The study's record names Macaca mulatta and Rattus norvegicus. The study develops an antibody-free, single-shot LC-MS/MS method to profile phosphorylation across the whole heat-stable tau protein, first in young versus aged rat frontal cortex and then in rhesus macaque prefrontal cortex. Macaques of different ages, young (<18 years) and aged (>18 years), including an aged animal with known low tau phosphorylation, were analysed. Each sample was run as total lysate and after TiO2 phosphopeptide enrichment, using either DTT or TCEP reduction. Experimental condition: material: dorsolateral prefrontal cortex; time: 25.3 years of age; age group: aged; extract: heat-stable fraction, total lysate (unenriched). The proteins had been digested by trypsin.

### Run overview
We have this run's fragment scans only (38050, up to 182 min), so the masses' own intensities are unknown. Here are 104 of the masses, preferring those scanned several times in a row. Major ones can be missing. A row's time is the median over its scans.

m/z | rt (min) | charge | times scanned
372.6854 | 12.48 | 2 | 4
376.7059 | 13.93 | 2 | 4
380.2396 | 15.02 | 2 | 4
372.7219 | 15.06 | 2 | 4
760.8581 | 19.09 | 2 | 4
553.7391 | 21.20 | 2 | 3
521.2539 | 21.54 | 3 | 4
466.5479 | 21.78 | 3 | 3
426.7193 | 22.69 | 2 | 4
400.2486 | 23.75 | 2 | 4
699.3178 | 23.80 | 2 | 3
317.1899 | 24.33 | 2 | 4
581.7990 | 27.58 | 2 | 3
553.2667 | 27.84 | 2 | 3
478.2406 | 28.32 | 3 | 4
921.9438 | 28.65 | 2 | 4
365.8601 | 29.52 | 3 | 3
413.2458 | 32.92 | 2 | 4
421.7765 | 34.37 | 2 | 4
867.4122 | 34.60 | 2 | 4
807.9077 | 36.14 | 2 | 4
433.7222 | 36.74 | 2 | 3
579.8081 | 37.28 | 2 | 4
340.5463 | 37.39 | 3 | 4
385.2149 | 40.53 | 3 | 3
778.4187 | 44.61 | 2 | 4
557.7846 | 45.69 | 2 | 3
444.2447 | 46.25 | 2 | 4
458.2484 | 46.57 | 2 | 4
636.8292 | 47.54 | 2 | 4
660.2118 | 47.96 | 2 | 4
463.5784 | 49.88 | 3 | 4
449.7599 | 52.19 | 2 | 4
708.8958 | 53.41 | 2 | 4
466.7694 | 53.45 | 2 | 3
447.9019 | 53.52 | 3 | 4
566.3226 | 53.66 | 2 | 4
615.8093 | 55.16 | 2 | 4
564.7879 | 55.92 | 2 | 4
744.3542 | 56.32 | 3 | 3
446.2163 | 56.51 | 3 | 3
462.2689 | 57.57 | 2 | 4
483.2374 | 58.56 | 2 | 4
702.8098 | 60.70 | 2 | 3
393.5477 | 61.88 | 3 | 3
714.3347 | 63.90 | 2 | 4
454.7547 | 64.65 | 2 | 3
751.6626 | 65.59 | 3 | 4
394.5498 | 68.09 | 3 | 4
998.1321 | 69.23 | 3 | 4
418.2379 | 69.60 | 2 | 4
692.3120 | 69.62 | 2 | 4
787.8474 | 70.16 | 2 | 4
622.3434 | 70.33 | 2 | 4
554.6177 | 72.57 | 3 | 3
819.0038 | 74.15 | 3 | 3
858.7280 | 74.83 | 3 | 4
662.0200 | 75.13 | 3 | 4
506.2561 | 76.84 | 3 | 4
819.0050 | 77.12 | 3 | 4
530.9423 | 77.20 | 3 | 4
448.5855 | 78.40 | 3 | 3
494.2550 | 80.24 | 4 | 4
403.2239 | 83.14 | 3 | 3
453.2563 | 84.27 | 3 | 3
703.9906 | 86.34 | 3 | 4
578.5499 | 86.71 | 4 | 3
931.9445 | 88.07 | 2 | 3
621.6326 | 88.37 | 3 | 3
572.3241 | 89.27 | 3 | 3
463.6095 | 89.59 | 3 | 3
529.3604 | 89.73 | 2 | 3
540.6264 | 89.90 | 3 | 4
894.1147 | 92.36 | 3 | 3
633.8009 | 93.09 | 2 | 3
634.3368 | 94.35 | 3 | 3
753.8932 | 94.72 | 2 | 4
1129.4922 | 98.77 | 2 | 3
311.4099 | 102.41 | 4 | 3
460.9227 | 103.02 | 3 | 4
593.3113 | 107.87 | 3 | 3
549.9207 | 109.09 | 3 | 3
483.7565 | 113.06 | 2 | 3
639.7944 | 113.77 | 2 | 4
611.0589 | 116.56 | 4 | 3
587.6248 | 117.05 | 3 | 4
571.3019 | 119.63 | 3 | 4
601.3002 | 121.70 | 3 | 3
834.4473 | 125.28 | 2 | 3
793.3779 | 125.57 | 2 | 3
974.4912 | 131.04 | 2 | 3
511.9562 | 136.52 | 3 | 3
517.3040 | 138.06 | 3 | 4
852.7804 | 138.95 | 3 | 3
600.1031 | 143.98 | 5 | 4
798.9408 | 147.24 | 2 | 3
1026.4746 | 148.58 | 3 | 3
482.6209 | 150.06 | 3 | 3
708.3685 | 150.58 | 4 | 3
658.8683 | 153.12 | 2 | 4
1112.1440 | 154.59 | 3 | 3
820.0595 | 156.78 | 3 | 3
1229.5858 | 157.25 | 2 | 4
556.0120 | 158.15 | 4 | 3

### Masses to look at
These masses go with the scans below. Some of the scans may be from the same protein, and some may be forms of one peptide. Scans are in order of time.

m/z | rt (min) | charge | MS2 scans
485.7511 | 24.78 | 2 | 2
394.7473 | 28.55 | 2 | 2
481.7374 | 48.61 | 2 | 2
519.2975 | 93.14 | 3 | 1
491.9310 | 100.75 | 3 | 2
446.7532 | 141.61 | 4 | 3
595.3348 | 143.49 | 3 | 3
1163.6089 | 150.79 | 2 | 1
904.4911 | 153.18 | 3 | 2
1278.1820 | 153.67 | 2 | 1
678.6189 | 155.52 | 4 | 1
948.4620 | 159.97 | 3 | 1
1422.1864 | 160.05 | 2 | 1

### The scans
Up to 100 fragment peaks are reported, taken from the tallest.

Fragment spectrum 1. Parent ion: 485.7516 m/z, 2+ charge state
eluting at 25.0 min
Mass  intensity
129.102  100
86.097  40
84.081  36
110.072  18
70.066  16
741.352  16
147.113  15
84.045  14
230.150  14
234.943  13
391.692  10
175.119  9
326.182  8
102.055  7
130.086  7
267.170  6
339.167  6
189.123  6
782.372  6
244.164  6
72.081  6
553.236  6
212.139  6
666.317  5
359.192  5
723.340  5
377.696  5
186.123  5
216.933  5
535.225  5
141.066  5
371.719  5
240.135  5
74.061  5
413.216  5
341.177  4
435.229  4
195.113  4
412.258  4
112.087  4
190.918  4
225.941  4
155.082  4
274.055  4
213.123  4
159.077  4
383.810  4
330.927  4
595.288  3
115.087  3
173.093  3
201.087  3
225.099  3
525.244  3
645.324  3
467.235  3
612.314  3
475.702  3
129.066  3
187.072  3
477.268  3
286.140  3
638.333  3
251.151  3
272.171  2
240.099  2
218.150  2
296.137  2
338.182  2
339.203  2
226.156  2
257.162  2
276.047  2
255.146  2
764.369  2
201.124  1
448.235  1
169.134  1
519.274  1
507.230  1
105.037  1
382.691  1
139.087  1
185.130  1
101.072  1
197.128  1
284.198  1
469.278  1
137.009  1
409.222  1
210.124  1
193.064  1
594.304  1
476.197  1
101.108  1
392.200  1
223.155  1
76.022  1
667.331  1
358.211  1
Identified fragments: 74.061 (a_1), 84.045 (Imm-E-H2O), 84.081 (Imm-K-NH3), 86.097 (Imm-L/I), 101.072 (Imm-Q), 101.108 (Imm-K), 102.055 (Imm-E), 110.072 (Imm-H), 189.123 (y_2), 212.139 (b_2-H2O), 213.123 (b_2-NH3), 230.150 (b_2), 296.137 (int ASH), 326.182 (y_3), 338.182 (int SHL), 341.177 (b_3-H2O), 359.192 (b_3), 382.691 (b_7-H2O(2+)), 391.692 (b_7(2+)), 409.222 (int ASHL), 413.216 (y_4), 435.229 (y_8(2+)), 448.235 (b_8(2+)), 594.304 (y_6-H2O), 595.288 (y_6-NH3), 612.314 (y_6), 645.324 (b_6), 723.340 (y_7-H2O), 741.352 (y_7), 764.369 (b_7-H2O), 782.372 (b_7)
Sequences that fit:
1. TKEQASHLG [99%]
From: Beta-synuclein (EGK_17180, A0A8J8Y699)

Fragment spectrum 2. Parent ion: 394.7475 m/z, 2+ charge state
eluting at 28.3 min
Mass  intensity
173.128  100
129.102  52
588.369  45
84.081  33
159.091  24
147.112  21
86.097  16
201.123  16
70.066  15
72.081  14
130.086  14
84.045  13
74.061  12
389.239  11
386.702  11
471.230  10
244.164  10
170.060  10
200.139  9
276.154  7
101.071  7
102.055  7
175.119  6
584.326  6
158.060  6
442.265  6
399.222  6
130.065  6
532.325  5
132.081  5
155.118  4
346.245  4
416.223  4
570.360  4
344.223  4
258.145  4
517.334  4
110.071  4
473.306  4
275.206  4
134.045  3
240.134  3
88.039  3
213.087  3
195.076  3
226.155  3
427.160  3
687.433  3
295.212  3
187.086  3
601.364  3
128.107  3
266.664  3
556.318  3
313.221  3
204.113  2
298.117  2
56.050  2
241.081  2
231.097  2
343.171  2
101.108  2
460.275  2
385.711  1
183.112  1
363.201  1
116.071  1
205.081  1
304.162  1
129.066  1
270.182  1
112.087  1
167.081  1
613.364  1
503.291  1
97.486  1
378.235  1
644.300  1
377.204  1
Identified fragments: 72.081 (Imm-V), 74.061 (a_1), 84.045 (Imm-E-H2O), 84.081 (Imm-K-NH3), 86.097 (Imm-L/I), 101.108 (Imm-K), 102.055 (Imm-E), 129.102 (y_1-H2O), 130.086 (y_1-NH3), 147.112 (y_1), 173.128 (a_2), 183.112 (b_2-H2O), 200.139 (int AK), 201.123 (b_2), 244.164 (a_3), 258.145 (y_2-H2O), 276.154 (y_2), 313.221 (int AKL), 344.223 (y_6(2+)), 389.239 (y_3), 442.265 (int AKLE), 517.334 (y_4), 570.360 (y_5-H2O), 588.369 (y_5), 687.433 (y_6)
Sequences that fit:
1. TVAKLEK [99%]
From: Tropomyosin 4 (TPM4, I0FUR1)

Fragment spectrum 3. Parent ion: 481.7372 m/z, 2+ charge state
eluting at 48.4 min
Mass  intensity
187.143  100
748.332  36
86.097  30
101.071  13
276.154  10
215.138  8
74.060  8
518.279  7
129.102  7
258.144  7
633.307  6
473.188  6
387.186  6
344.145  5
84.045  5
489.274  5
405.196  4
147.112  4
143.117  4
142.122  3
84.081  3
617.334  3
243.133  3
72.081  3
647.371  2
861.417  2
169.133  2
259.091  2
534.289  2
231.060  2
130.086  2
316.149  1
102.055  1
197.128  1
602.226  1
Identified fragments: 74.060 (a_1), 84.045 (Imm-E-H2O), 84.081 (Imm-K-NH3), 86.097 (Imm-L/I), 102.055 (Imm-E), 129.102 (y_1-H2O), 130.086 (y_1-NH3), 147.112 (y_1), 187.143 (a_2), 197.128 (b_2-H2O), 215.138 (b_2), 231.060 (int DD), 243.133 (int LE), 258.144 (y_2-H2O), 259.091 (int EE), 276.154 (y_2), 344.145 (int IDD), 387.186 (y_3-H2O), 405.196 (y_3), 473.188 (int DDLE), 518.279 (y_4), 633.307 (y_5), 748.332 (y_6), 861.417 (y_7)
Sequences that fit:
1. TIDDLEEK [99%]
From: Tropomyosin 4 (TPM4, I0FUR1)

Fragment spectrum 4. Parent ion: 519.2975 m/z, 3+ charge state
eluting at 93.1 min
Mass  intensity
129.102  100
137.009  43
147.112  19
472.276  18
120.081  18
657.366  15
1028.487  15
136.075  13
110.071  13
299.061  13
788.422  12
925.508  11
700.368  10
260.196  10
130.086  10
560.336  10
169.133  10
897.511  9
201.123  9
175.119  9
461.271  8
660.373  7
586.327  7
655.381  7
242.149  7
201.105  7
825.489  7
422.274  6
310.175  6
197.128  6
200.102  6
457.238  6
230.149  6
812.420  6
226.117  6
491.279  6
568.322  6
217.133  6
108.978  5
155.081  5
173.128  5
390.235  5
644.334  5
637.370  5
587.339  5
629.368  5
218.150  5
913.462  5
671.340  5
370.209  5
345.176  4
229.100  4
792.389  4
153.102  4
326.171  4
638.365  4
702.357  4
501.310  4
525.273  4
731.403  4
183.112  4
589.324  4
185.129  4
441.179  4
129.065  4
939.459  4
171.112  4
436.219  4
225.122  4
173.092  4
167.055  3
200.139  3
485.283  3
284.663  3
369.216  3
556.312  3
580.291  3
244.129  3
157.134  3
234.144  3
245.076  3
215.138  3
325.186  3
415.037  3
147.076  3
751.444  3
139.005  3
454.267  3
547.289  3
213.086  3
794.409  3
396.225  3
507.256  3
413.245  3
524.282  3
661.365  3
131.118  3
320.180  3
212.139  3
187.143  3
Identified fragments: 200.139 (y_2-H2O), 201.123 (y_2-NH3), 218.150 (y_2), 225.122 (b_2-NH3), 242.149 (b_2), 370.209 (b_3), 390.235 (y_4), 461.271 (y_5), 589.324 (y_6), 637.370 (b_6-H2O), 655.381 (b_6), 660.373 (y_7), 731.403 (y_8), 751.444 (b_7-NH3), 788.422 (y_9), 825.489 (b_8)
Sequences that fit:
1. IQQLTALGAAQATAKA [90%]
From: Prefoldin subunit 5 (PFDN5, F7HTC8)

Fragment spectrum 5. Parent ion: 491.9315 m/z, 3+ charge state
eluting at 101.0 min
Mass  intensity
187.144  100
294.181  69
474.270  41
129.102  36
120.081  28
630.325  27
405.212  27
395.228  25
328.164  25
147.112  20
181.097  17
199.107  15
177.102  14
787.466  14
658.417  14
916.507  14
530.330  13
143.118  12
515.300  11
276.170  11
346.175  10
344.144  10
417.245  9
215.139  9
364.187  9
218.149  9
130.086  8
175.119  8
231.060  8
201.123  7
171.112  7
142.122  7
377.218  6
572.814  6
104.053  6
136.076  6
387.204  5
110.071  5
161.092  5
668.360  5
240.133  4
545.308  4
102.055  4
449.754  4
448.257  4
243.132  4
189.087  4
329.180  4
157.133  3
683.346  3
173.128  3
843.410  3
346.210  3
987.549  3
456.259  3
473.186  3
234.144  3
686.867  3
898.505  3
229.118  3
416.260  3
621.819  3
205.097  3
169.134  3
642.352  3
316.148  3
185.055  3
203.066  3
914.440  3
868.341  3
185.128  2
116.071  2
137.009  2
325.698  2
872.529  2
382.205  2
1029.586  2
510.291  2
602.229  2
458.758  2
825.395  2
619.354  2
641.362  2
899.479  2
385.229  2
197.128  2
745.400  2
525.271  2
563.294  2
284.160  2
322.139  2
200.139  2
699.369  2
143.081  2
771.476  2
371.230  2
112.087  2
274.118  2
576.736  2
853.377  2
Compared with scan 3, this peptide measures about 511.31 Da heavier. Shared peaks include scan 3's b_2 and y_1. Shifted by that mass: that scan's y_2 to 787.466 (y_7 here), y_3 to 916.507 (y_8 here), y_4 to 1029.586 (y_9 here).
Identified fragments: 102.055 (Imm-E), 129.102 (y_1-H2O), 130.086 (y_1-NH3), 147.112 (y_1), 187.144 (a_2), 197.128 (b_2-H2O), 200.139 (y_2-H2O), 201.123 (y_2-NH3), 215.139 (b_2), 218.149 (y_2), 329.180 (y_3-NH3), 344.144 (int IDD), 346.210 (y_3), 371.230 (int EKL), 385.229 (y_7-H2O(2+)), 417.245 (y_4), 449.754 (y_8-H2O(2+)), 458.758 (y_8(2+)), 473.186 (int DDLE), 515.300 (y_9(2+)), 530.330 (y_5), 572.814 (y_10(2+)), 621.819 (y_11-NH3(2+)), 630.325 (y_11(2+)), 686.867 (y_12(2+)), 787.466 (y_7), 898.505 (y_8-H2O), 899.479 (y_8-NH3), 916.507 (y_8), 1029.586 (y_9)
Sequences that fit:
1. TIDDLEEKLAQAK [99%]
From: Tropomyosin 4 (TPM4, I0FUR1)

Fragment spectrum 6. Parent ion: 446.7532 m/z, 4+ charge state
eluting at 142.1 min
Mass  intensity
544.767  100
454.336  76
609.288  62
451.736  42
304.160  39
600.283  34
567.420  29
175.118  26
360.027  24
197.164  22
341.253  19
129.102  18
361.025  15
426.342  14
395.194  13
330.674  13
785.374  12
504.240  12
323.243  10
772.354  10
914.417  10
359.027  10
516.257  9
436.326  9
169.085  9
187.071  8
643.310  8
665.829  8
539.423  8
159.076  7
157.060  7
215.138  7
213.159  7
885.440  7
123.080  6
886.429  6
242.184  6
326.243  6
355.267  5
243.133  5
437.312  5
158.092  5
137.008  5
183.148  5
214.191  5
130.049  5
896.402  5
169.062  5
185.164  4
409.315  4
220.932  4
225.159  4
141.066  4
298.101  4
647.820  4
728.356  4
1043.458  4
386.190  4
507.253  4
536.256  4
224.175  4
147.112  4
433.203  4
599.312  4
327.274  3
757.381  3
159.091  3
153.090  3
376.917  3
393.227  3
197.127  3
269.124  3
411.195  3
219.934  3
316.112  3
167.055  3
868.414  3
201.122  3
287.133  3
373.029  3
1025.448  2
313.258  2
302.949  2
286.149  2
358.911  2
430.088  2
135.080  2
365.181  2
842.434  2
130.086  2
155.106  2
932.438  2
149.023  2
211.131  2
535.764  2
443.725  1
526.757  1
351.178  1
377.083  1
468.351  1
Identified fragments: 158.092 (y_1-NH3), 159.076 (int EG-CO), 169.062 (int EG-H2O), 175.118 (y_1), 185.164 (int LV-CO), 187.071 (int EG), 213.159 (int LV), 214.191 (a_2), 215.138 (int LE-CO), 224.175 (b_2-H2O), 225.159 (b_2-NH3), 242.184 (b_2), 243.133 (int LE), 286.149 (y_2-H2O), 287.133 (y_2-NH3), 298.101 (int EGE-H2O), 304.160 (y_2), 313.258 (a_3), 316.112 (int EGE), 323.243 (b_3-H2O), 326.243 (int LVI), 330.674 (y_5(2+)), 341.253 (b_3), 386.190 (y_6-H2O(2+)), 395.194 (y_6(2+)), 426.342 (a_4), 433.203 (y_3), 436.326 (b_4-H2O), 437.312 (b_4-NH3), 451.736 (y_7(2+)), 454.336 (b_4), 504.240 (y_4), 507.253 (y_8-H2O(2+)), 516.257 (y_8(2+)), 535.764 (y_9-H2O(2+)), 536.256 (y_9-NH3(2+)), 539.423 (a_5), 544.767 (y_9(2+)), 567.420 (b_5), 600.283 (y_10-H2O(2+)), 609.288 (y_10(2+)), 643.310 (y_5-NH3), 665.829 (y_11(2+)), 772.354 (y_6-NH3), 885.440 (y_7-NH3)
Sequences that fit:
1. KLVILEGELERAEER [99%]
From: Tropomyosin 4 (TPM4, I0FUR1)

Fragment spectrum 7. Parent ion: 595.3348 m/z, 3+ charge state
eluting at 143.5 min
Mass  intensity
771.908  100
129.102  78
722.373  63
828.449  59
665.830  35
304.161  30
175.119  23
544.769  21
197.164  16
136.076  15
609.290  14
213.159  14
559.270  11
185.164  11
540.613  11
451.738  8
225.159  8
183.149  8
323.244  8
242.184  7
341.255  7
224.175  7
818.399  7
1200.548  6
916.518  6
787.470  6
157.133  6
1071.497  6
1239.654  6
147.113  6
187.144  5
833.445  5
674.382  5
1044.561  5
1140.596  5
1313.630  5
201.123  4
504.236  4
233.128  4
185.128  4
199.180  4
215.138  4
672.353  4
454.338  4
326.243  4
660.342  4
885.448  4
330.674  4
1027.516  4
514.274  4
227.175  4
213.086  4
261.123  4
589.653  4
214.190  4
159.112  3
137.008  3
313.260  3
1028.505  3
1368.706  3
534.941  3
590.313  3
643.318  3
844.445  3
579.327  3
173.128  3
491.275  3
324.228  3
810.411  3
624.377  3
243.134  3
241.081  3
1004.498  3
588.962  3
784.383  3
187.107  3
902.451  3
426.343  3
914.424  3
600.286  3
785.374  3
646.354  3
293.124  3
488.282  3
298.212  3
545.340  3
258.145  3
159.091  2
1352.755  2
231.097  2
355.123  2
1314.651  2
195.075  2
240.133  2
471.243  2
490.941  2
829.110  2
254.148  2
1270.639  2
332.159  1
Same neutral mass as scan 6, at another charge. Recurring here: that scan's y_1, y_2, y_4, y_5(2+), y_7(2+), y_9(2+), y_10(2+) and y_11(2+).
Identified fragments: 175.119 (y_1), 185.164 (int LV-CO), 199.180 (int IL-CO), 213.159 (int LV), 214.190 (a_2), 215.138 (int LE-CO), 224.175 (b_2-H2O), 225.159 (b_2-NH3), 227.175 (int IL), 242.184 (b_2), 243.134 (int LE), 304.161 (y_2), 313.260 (a_3), 323.244 (b_3-H2O), 324.228 (b_3-NH3), 326.243 (int LVI), 330.674 (y_5(2+)), 341.255 (b_3), 426.343 (a_4), 451.738 (y_7(2+)), 454.338 (b_4), 504.236 (y_4), 544.769 (y_9(2+)), 589.653 (precursor-NH3(3+)), 600.286 (y_10-H2O(2+)), 609.290 (y_10(2+)), 643.318 (y_5-NH3), 660.342 (y_5), 665.830 (y_11(2+)), 722.373 (y_12(2+)), 771.908 (y_13(2+)), 828.449 (y_14(2+)), 885.448 (y_7-NH3), 1071.497 (y_9-NH3), 1200.548 (y_10-NH3), 1313.630 (y_11-NH3)
Sequences that fit:
1. KLVILEGELERAEER [99%]
From: Tropomyosin 4 (TPM4, I0FUR1)
Apparently also in the isolation window: EENSGLLQELEELRK [z=3] - 147.113 (y_1), 545.340 (y_4), 674.382 (y_5), 787.470 (y_6), 1044.561 (y_8)

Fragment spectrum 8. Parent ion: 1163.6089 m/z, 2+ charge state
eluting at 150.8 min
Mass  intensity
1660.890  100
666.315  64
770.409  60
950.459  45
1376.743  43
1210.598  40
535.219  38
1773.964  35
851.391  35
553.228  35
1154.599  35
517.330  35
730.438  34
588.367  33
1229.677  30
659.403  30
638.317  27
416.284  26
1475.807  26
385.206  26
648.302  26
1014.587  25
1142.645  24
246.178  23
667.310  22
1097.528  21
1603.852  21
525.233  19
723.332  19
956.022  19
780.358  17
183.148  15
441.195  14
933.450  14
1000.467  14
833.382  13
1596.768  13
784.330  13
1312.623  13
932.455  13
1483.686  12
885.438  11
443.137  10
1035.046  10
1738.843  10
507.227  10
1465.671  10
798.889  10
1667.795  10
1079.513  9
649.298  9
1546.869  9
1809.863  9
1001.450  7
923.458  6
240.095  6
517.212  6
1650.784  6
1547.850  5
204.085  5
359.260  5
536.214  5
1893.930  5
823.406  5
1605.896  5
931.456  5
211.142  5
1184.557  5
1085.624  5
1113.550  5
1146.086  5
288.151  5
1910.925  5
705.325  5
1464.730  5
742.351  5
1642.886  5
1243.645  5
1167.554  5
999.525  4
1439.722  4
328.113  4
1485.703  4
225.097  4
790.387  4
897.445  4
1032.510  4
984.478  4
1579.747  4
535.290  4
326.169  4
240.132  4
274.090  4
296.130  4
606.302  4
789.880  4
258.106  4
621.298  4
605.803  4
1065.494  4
Identified fragments: 225.097 (int SH), 240.095 (b_2-H2O), 246.178 (y_2), 258.106 (b_2), 296.130 (int ASH), 359.260 (y_3), 416.284 (y_4), 517.330 (y_5), 535.219 (b_5-H2O), 536.214 (b_5-NH3), 553.228 (b_5), 588.367 (y_6), 621.298 (b_13(2+)), 638.317 (a_6), 648.302 (b_6-H2O), 649.298 (b_6-NH3), 659.403 (y_7), 666.315 (b_6), 705.325 (b_7-H2O), 723.332 (b_7), 730.438 (y_8), 742.351 (b_16(2+)), 780.358 (b_8), 789.880 (b_17-H2O(2+)), 790.387 (b_17-H2O(2+) isotope), 798.889 (b_17(2+)), 833.382 (b_9-H2O), 851.391 (b_9), 932.455 (b_10-H2O), 933.450 (b_10-NH3), 950.459 (b_10), 956.022 (y_21(2+)), 984.478 (b_22(2+)), 999.525 (y_22(2+)), 1014.587 (y_11), 1032.510 (b_23-NH3(2+)), 1035.046 (y_23(2+)), 1079.513 (b_11-H2O), 1085.624 (y_12), 1097.528 (b_11), 1142.645 (y_13), 1154.599 (precursor-H2O(2+)), 1167.554 (b_12-NH3), 1184.557 (b_12), 1229.677 (y_14), 1312.623 (b_14), 1376.743 (y_15), 1465.671 (b_16-H2O), 1475.807 (y_16), 1483.686 (b_16), 1546.869 (y_17), 1579.747 (b_17-NH3), 1596.768 (b_17), 1603.852 (y_18), 1642.886 (y_19-H2O), 1650.784 (b_18-NH3), 1660.890 (y_19), 1667.795 (b_18), 1738.843 (b_19), 1773.964 (y_20), 1809.863 (b_20), 1910.925 (b_21)
Sequences that fit:
1. EQASHLGGAVFSGAGNIAAATGLVK [99%]
From: Beta-synuclein (EGK_17180, A0A8J8Y699)

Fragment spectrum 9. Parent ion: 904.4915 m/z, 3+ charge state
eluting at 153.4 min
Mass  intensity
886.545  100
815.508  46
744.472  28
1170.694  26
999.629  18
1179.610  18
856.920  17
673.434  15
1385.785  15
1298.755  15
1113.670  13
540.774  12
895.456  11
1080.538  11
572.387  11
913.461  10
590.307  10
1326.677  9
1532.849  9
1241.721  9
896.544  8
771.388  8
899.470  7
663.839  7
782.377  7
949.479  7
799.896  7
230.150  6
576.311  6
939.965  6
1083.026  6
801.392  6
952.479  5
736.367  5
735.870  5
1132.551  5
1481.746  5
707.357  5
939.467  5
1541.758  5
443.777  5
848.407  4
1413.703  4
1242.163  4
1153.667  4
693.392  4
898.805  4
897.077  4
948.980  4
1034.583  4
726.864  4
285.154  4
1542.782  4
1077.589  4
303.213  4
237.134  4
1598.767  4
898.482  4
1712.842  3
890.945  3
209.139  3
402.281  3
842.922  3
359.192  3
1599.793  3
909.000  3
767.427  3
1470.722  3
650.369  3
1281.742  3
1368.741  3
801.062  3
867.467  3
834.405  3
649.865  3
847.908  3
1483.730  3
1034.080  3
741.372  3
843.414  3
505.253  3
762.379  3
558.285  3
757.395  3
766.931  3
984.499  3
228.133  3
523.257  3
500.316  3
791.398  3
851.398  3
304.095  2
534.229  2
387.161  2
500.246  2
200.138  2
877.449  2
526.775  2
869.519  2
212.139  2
Compared with scan 1, the neutral mass is about 1740.96 Da heavier. Recurring here: scan 1's b_2, b_3 and b_7.
Identified fragments: 200.138 (int NI-CO), 212.139 (b_2-H2O), 228.133 (int NI), 230.150 (b_2), 285.154 (int GNI), 303.213 (y_2), 359.192 (b_3), 402.281 (y_3), 443.777 (y_9(2+)), 500.316 (y_10(2+)), 505.253 (b_10(2+)), 540.774 (b_11(2+)), 558.285 (b_5), 572.387 (y_5), 590.307 (b_12(2+)), 663.839 (b_13(2+)), 673.434 (y_6), 693.392 (y_15(2+)), 707.357 (b_14(2+)), 726.864 (b_15-H2O(2+)), 735.870 (b_15(2+)), 736.367 (b_15(2+) isotope), 744.472 (y_7), 762.379 (b_16-H2O(2+)), 766.931 (y_16(2+)), 767.427 (y_16(2+) isotope), 771.388 (b_16(2+)), 782.377 (b_7), 799.896 (b_17(2+)), 815.508 (y_8), 847.908 (b_18-H2O(2+)), 848.407 (b_18-NH3(2+)), 856.920 (b_18(2+)), 867.467 (a_8), 869.519 (y_9-NH3), 877.449 (b_8-H2O), 886.545 (y_9), 895.456 (b_8), 898.482 (precursor-H2O(3+)), 898.805 (precursor-NH3(3+)), 909.000 (y_20(2+)), 913.461 (b_19(2+)), 939.965 (b_20-H2O(2+)), 948.980 (b_20(2+)), 949.479 (b_20(2+) isotope), 952.479 (b_9), 984.499 (b_21(2+)), 999.629 (y_10), 1034.080 (y_22(2+)), 1034.583 (y_22(2+) isotope), 1077.589 (y_23(2+)), 1080.538 (b_11), 1113.670 (y_11), 1153.667 (y_12-NH3), 1170.694 (y_12), 1179.610 (b_12), 1241.721 (y_13), 1298.755 (y_14), 1326.677 (b_13), 1385.785 (y_15), 1413.703 (b_14), 1470.722 (b_15), 1532.849 (y_16), 1541.758 (b_16), 1712.842 (b_18)
Sequences that fit:
1. TKEQASHLGGAVFSGAGNIAAATGLVKR [99%]
From: Beta-synuclein (EGK_17180, A0A8J8Y699)

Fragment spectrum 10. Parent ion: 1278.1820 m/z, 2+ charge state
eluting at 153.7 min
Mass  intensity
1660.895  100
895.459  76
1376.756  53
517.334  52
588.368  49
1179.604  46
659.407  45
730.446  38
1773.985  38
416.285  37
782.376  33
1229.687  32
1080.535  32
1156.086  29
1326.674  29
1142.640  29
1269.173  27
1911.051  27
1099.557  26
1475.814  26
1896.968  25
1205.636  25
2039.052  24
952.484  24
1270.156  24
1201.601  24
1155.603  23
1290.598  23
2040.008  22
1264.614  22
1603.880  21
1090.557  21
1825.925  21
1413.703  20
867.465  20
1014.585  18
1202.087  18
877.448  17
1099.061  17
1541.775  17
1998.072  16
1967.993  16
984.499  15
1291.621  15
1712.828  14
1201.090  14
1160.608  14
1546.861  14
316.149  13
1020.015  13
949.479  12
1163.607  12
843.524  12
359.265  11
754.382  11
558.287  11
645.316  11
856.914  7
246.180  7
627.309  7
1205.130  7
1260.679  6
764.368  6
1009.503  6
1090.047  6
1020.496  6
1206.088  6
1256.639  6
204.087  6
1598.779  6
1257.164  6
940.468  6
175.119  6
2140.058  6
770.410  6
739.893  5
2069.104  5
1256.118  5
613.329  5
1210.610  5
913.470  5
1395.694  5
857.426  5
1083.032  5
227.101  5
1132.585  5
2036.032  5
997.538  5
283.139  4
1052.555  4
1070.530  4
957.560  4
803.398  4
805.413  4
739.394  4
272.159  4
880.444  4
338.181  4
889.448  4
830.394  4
Against scan 9, the neutral mass is about 156.10 Da lighter. Shared peaks include that scan's b_12, b_13, b_14, b_16, b_18, b_18(2+), b_19(2+) and b_21(2+). Shifted by that mass: scan 9's y_3 to 246.180 (y_2 here), y_5 to 416.285 (y_4 here), y_6 to 517.334 (y_5 here), y_7 to 588.368 (y_6 here), y_8 to 659.407 (y_7 here).
Identified fragments: 246.180 (y_2), 272.159 (int TGL), 338.181 (int SHL), 359.265 (y_3), 416.285 (y_4), 517.334 (y_5), 558.287 (b_5), 588.368 (y_6), 627.309 (b_6-H2O), 645.316 (b_6), 659.407 (y_7), 730.446 (y_8), 754.382 (a_7), 764.368 (b_7-H2O), 782.376 (b_7), 843.524 (y_9), 856.914 (b_18(2+)), 867.465 (a_8), 877.448 (b_8-H2O), 895.459 (b_8), 913.470 (b_19(2+)), 940.468 (b_20-NH3(2+)), 952.484 (b_9), 957.560 (y_10), 984.499 (b_21(2+)), 1009.503 (b_10), 1014.585 (y_11), 1020.015 (b_22(2+)), 1070.530 (b_23(2+)), 1080.535 (b_11), 1090.047 (b_24-H2O(2+)), 1090.557 (b_24-NH3(2+)), 1099.061 (b_24(2+)), 1099.557 (b_24(2+) isotope), 1142.640 (y_13), 1155.603 (b_25(2+)), 1163.607 (y_25(2+)), 1179.604 (b_12), 1205.130 (b_26(2+)), 1229.687 (y_14), 1269.173 (precursor-H2O(2+)), 1326.674 (b_13), 1376.756 (y_15), 1395.694 (b_14-H2O), 1413.703 (b_14), 1475.814 (y_16), 1541.775 (b_16), 1546.861 (y_17), 1598.779 (b_17), 1603.880 (y_18), 1660.895 (y_19), 1712.828 (b_18), 1773.985 (y_20), 1825.925 (b_19), 1896.968 (b_20), 1911.051 (y_21), 1967.993 (b_21), 1998.072 (y_22), 2039.052 (b_22), 2069.104 (y_23), 2140.058 (b_23)
Sequences that fit:
1. TKEQASHLGGAVFSGAGNIAAATGLVK [99%]
From: Beta-synuclein (EGK_17180, A0A8J8Y699)

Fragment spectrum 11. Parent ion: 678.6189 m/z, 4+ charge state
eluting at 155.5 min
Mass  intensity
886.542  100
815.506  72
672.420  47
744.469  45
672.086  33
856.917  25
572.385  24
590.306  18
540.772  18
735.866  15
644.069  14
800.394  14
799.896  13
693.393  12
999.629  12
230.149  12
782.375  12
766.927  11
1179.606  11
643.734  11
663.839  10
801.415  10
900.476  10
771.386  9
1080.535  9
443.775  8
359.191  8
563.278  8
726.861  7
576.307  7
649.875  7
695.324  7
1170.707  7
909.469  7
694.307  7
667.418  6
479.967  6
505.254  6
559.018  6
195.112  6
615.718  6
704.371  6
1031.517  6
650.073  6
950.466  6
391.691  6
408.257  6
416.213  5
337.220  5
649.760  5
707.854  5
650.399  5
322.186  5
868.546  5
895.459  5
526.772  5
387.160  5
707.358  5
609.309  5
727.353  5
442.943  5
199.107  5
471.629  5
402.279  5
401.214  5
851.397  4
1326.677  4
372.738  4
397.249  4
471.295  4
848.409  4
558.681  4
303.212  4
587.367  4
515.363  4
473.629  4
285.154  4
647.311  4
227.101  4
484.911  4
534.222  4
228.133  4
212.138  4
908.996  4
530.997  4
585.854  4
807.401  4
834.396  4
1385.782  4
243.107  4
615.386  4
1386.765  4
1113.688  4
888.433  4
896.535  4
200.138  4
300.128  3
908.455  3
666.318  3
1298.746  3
The same neutral mass as scan 9, in a different charge state, but 2 min later. Recurring here: scan 9's y_9, y_9(2+), y_10, y_14, y_15, y_15(2+), y_16(2+) and y_20(2+).
Identified fragments: 200.138 (int NI-CO), 212.138 (b_2-H2O), 228.133 (int NI), 230.149 (b_2), 243.107 (int AGN), 285.154 (int GNI), 300.128 (int GAGN), 303.212 (y_2), 337.220 (y_6(2+)), 359.191 (b_3), 372.738 (y_7(2+)), 391.691 (b_7(2+)), 402.279 (y_3), 408.257 (y_8(2+)), 443.775 (y_9(2+)), 505.254 (b_10(2+)), 515.363 (y_4), 540.772 (b_11(2+)), 572.385 (y_5), 585.854 (y_12(2+)), 590.306 (b_12(2+)), 609.309 (b_19(3+)), 649.875 (y_14(2+)), 663.839 (b_13(2+)), 693.393 (y_15(2+)), 707.358 (b_14(2+)), 707.854 (b_14(2+) isotope), 726.861 (b_15-H2O(2+)), 727.353 (b_15-NH3(2+)), 735.866 (b_15(2+)), 744.469 (y_7), 766.927 (y_16(2+)), 771.386 (b_16(2+)), 782.375 (b_7), 799.896 (b_17(2+)), 800.394 (b_17(2+) isotope), 815.506 (y_8), 848.409 (b_18-NH3(2+)), 856.917 (b_18(2+)), 886.542 (y_9), 895.459 (b_8), 908.996 (y_20(2+)), 999.629 (y_10), 1080.535 (b_11), 1179.606 (b_12), 1298.746 (y_14), 1326.677 (b_13), 1385.782 (y_15)
Sequences that fit:
1. TKEQASHLGGAVFSGAGNIAAATGLVKR [99%]
From: Beta-synuclein (EGK_17180, A0A8J8Y699)

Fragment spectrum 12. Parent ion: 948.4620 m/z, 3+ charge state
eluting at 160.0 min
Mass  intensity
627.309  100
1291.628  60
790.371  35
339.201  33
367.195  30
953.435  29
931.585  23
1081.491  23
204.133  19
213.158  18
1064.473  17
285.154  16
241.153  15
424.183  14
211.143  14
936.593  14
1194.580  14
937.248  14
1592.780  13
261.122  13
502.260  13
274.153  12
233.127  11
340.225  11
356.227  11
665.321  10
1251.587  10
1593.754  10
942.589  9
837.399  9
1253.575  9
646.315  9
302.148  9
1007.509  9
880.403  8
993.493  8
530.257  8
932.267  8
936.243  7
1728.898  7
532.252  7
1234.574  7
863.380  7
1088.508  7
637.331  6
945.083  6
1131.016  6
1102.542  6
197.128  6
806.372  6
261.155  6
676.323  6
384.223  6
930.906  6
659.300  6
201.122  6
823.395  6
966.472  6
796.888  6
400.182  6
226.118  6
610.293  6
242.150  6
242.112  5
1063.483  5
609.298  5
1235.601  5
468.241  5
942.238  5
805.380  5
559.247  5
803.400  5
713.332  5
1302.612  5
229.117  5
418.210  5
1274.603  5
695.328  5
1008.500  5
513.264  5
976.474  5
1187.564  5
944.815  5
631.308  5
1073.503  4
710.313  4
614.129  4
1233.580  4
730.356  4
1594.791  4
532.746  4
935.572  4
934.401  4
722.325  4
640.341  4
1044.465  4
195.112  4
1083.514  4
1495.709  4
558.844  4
Identified fragments: 201.122 (int VE-CO), 204.133 (y_2), 211.143 (int PL), 229.117 (int VE), 233.127 (int YP-CO), 242.112 (int SPG), 242.150 (int LQ), 261.122 (int YP), 285.154 (b_3), 302.148 (int PGF), 339.201 (int PLQ), 356.227 (a_4), 367.195 (y_3), 384.223 (b_4), 400.182 (int GNVE), 424.183 (int YYP), 502.260 (int PLQY), 513.264 (b_5), 530.257 (y_4), 627.309 (y_5), 640.341 (int PGFPLQ), 646.315 (y_10(2+)), 659.300 (b_6-NH3), 665.321 (int PLQYY), 676.323 (b_6), 790.371 (y_6), 796.888 (y_13(2+)), 805.380 (b_7-H2O), 806.372 (b_7-NH3), 823.395 (b_7), 863.380 (b_8-NH3), 953.435 (y_7), 976.474 (b_9-NH3), 993.493 (b_9), 1064.473 (y_8-NH3), 1081.491 (y_8), 1194.580 (y_9), 1233.580 (b_12-H2O), 1234.574 (b_12-NH3), 1251.587 (b_12), 1274.603 (y_10-NH3), 1291.628 (y_10), 1495.709 (y_12), 1592.780 (y_13)
Sequences that fit:
1. IGNVEYFGLGNSPGFPLQYYPYYGK [99%]
From: Sodium/potassium-transporting ATPase subunit beta (ATP1B1, F7GY84)

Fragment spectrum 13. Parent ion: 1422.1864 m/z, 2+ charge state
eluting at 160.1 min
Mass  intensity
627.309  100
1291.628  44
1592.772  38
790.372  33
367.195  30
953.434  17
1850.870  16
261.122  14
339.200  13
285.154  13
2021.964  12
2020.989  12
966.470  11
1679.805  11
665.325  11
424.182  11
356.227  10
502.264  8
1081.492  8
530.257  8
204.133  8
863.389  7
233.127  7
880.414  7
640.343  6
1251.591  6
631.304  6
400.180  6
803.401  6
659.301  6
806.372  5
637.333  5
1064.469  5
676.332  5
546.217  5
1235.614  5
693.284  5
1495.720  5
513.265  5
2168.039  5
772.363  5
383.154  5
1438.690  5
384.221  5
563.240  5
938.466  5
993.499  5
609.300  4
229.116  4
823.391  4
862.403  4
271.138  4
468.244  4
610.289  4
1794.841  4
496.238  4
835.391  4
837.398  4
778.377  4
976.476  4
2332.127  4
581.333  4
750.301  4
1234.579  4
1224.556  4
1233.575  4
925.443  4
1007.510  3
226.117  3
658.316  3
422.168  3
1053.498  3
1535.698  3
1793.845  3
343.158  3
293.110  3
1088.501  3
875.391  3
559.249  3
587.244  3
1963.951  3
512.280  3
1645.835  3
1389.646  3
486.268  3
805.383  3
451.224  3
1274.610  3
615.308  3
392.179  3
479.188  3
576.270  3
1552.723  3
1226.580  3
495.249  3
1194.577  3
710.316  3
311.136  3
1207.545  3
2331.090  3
Same neutral mass as scan 12, in a different charge state and at about the same time. The peaks in common include that scan's y_5, y_6, y_7, y_8, y_9, y_10, y_12 and y_13.
Identified fragments: 204.133 (y_2), 229.116 (int VE), 233.127 (int YP-CO), 261.122 (int YP), 271.138 (int GNV), 285.154 (b_3), 293.110 (int EY), 311.136 (int YF), 339.200 (int PLQ), 343.158 (int NVE), 356.227 (a_4), 367.195 (y_3), 384.221 (b_4), 392.179 (int VEY), 400.180 (int GNVE), 424.182 (int YYP), 486.268 (int FPLQ), 495.249 (b_5-H2O), 496.238 (b_5-NH3), 502.264 (int PLQY), 512.280 (int PGFPL), 513.265 (b_5), 530.257 (y_4), 587.244 (int YYPY), 610.289 (y_5-NH3), 627.309 (y_5), 640.343 (int PGFPLQ), 658.316 (b_6-H2O), 659.301 (b_6-NH3), 665.325 (int PLQYY), 676.332 (b_6), 790.372 (y_6), 805.383 (b_7-H2O), 806.372 (b_7-NH3), 823.391 (b_7), 862.403 (b_8-H2O), 863.389 (b_8-NH3), 880.414 (b_8), 953.434 (y_7), 976.476 (b_9-NH3), 993.499 (b_9), 1064.469 (y_8-NH3), 1081.492 (y_8), 1194.577 (y_9), 1233.575 (b_12-H2O), 1234.579 (b_12-NH3), 1251.591 (b_12), 1274.610 (y_10-NH3), 1291.628 (y_10), 1438.690 (y_11), 1495.720 (y_12), 1535.698 (b_15-NH3), 1552.723 (b_15), 1592.772 (y_13), 1679.805 (y_14), 1793.845 (y_15), 1794.841 (y_15 isotope), 1850.870 (y_16), 1963.951 (y_17), 2168.039 (y_19), 2331.090 (y_20)
Sequences that fit:
1. IGNVEYFGLGNSPGFPLQYYPYYGK [99%]
From: Sodium/potassium-transporting ATPase subunit beta (ATP1B1, F7GY84)

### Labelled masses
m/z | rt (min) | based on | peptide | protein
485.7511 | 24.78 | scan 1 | TKEQASHLG | Beta-synuclein (A0A8J8Y699)
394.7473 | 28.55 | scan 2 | TVAKLEK | TPM4
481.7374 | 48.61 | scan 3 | TIDDLEEK | TPM4
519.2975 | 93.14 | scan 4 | IQQLTALGAAQATAKA | PFDN5
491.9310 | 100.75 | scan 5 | TIDDLEEKLAQAK | TPM4
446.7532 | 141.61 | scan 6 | KLVILEGELERAEER | TPM4
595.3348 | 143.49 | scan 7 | KLVILEGELERAEER | TPM4
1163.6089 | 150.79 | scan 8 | EQASHLGGAVFSGAGNIAAATGLVK | Beta-synuclein (A0A8J8Y699)
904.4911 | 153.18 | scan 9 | TKEQASHLGGAVFSGAGNIAAATGLVKR | Beta-synuclein (A0A8J8Y699)
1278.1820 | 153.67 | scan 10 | TKEQASHLGGAVFSGAGNIAAATGLVK | Beta-synuclein (A0A8J8Y699)
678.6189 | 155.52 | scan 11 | TKEQASHLGGAVFSGAGNIAAATGLVKR | Beta-synuclein (A0A8J8Y699)
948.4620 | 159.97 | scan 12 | IGNVEYFGLGNSPGFPLQYYPYYGK | ATP1B1
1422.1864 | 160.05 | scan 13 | IGNVEYFGLGNSPGFPLQYYPYYGK | ATP1B1

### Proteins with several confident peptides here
- Scans 1, 8, 9, 10 and 11: 4 peptides of Beta-synuclein (EGK_17180, A0A8J8Y699). These scans cover residues 59-86 of its 134 residues.
- Scans 2, 3, 5, 6 and 7: 4 peptides of Tropomyosin 4 (TPM4, I0FUR1). These scans cover residues 168-182 and 245-264 of its 284 residues.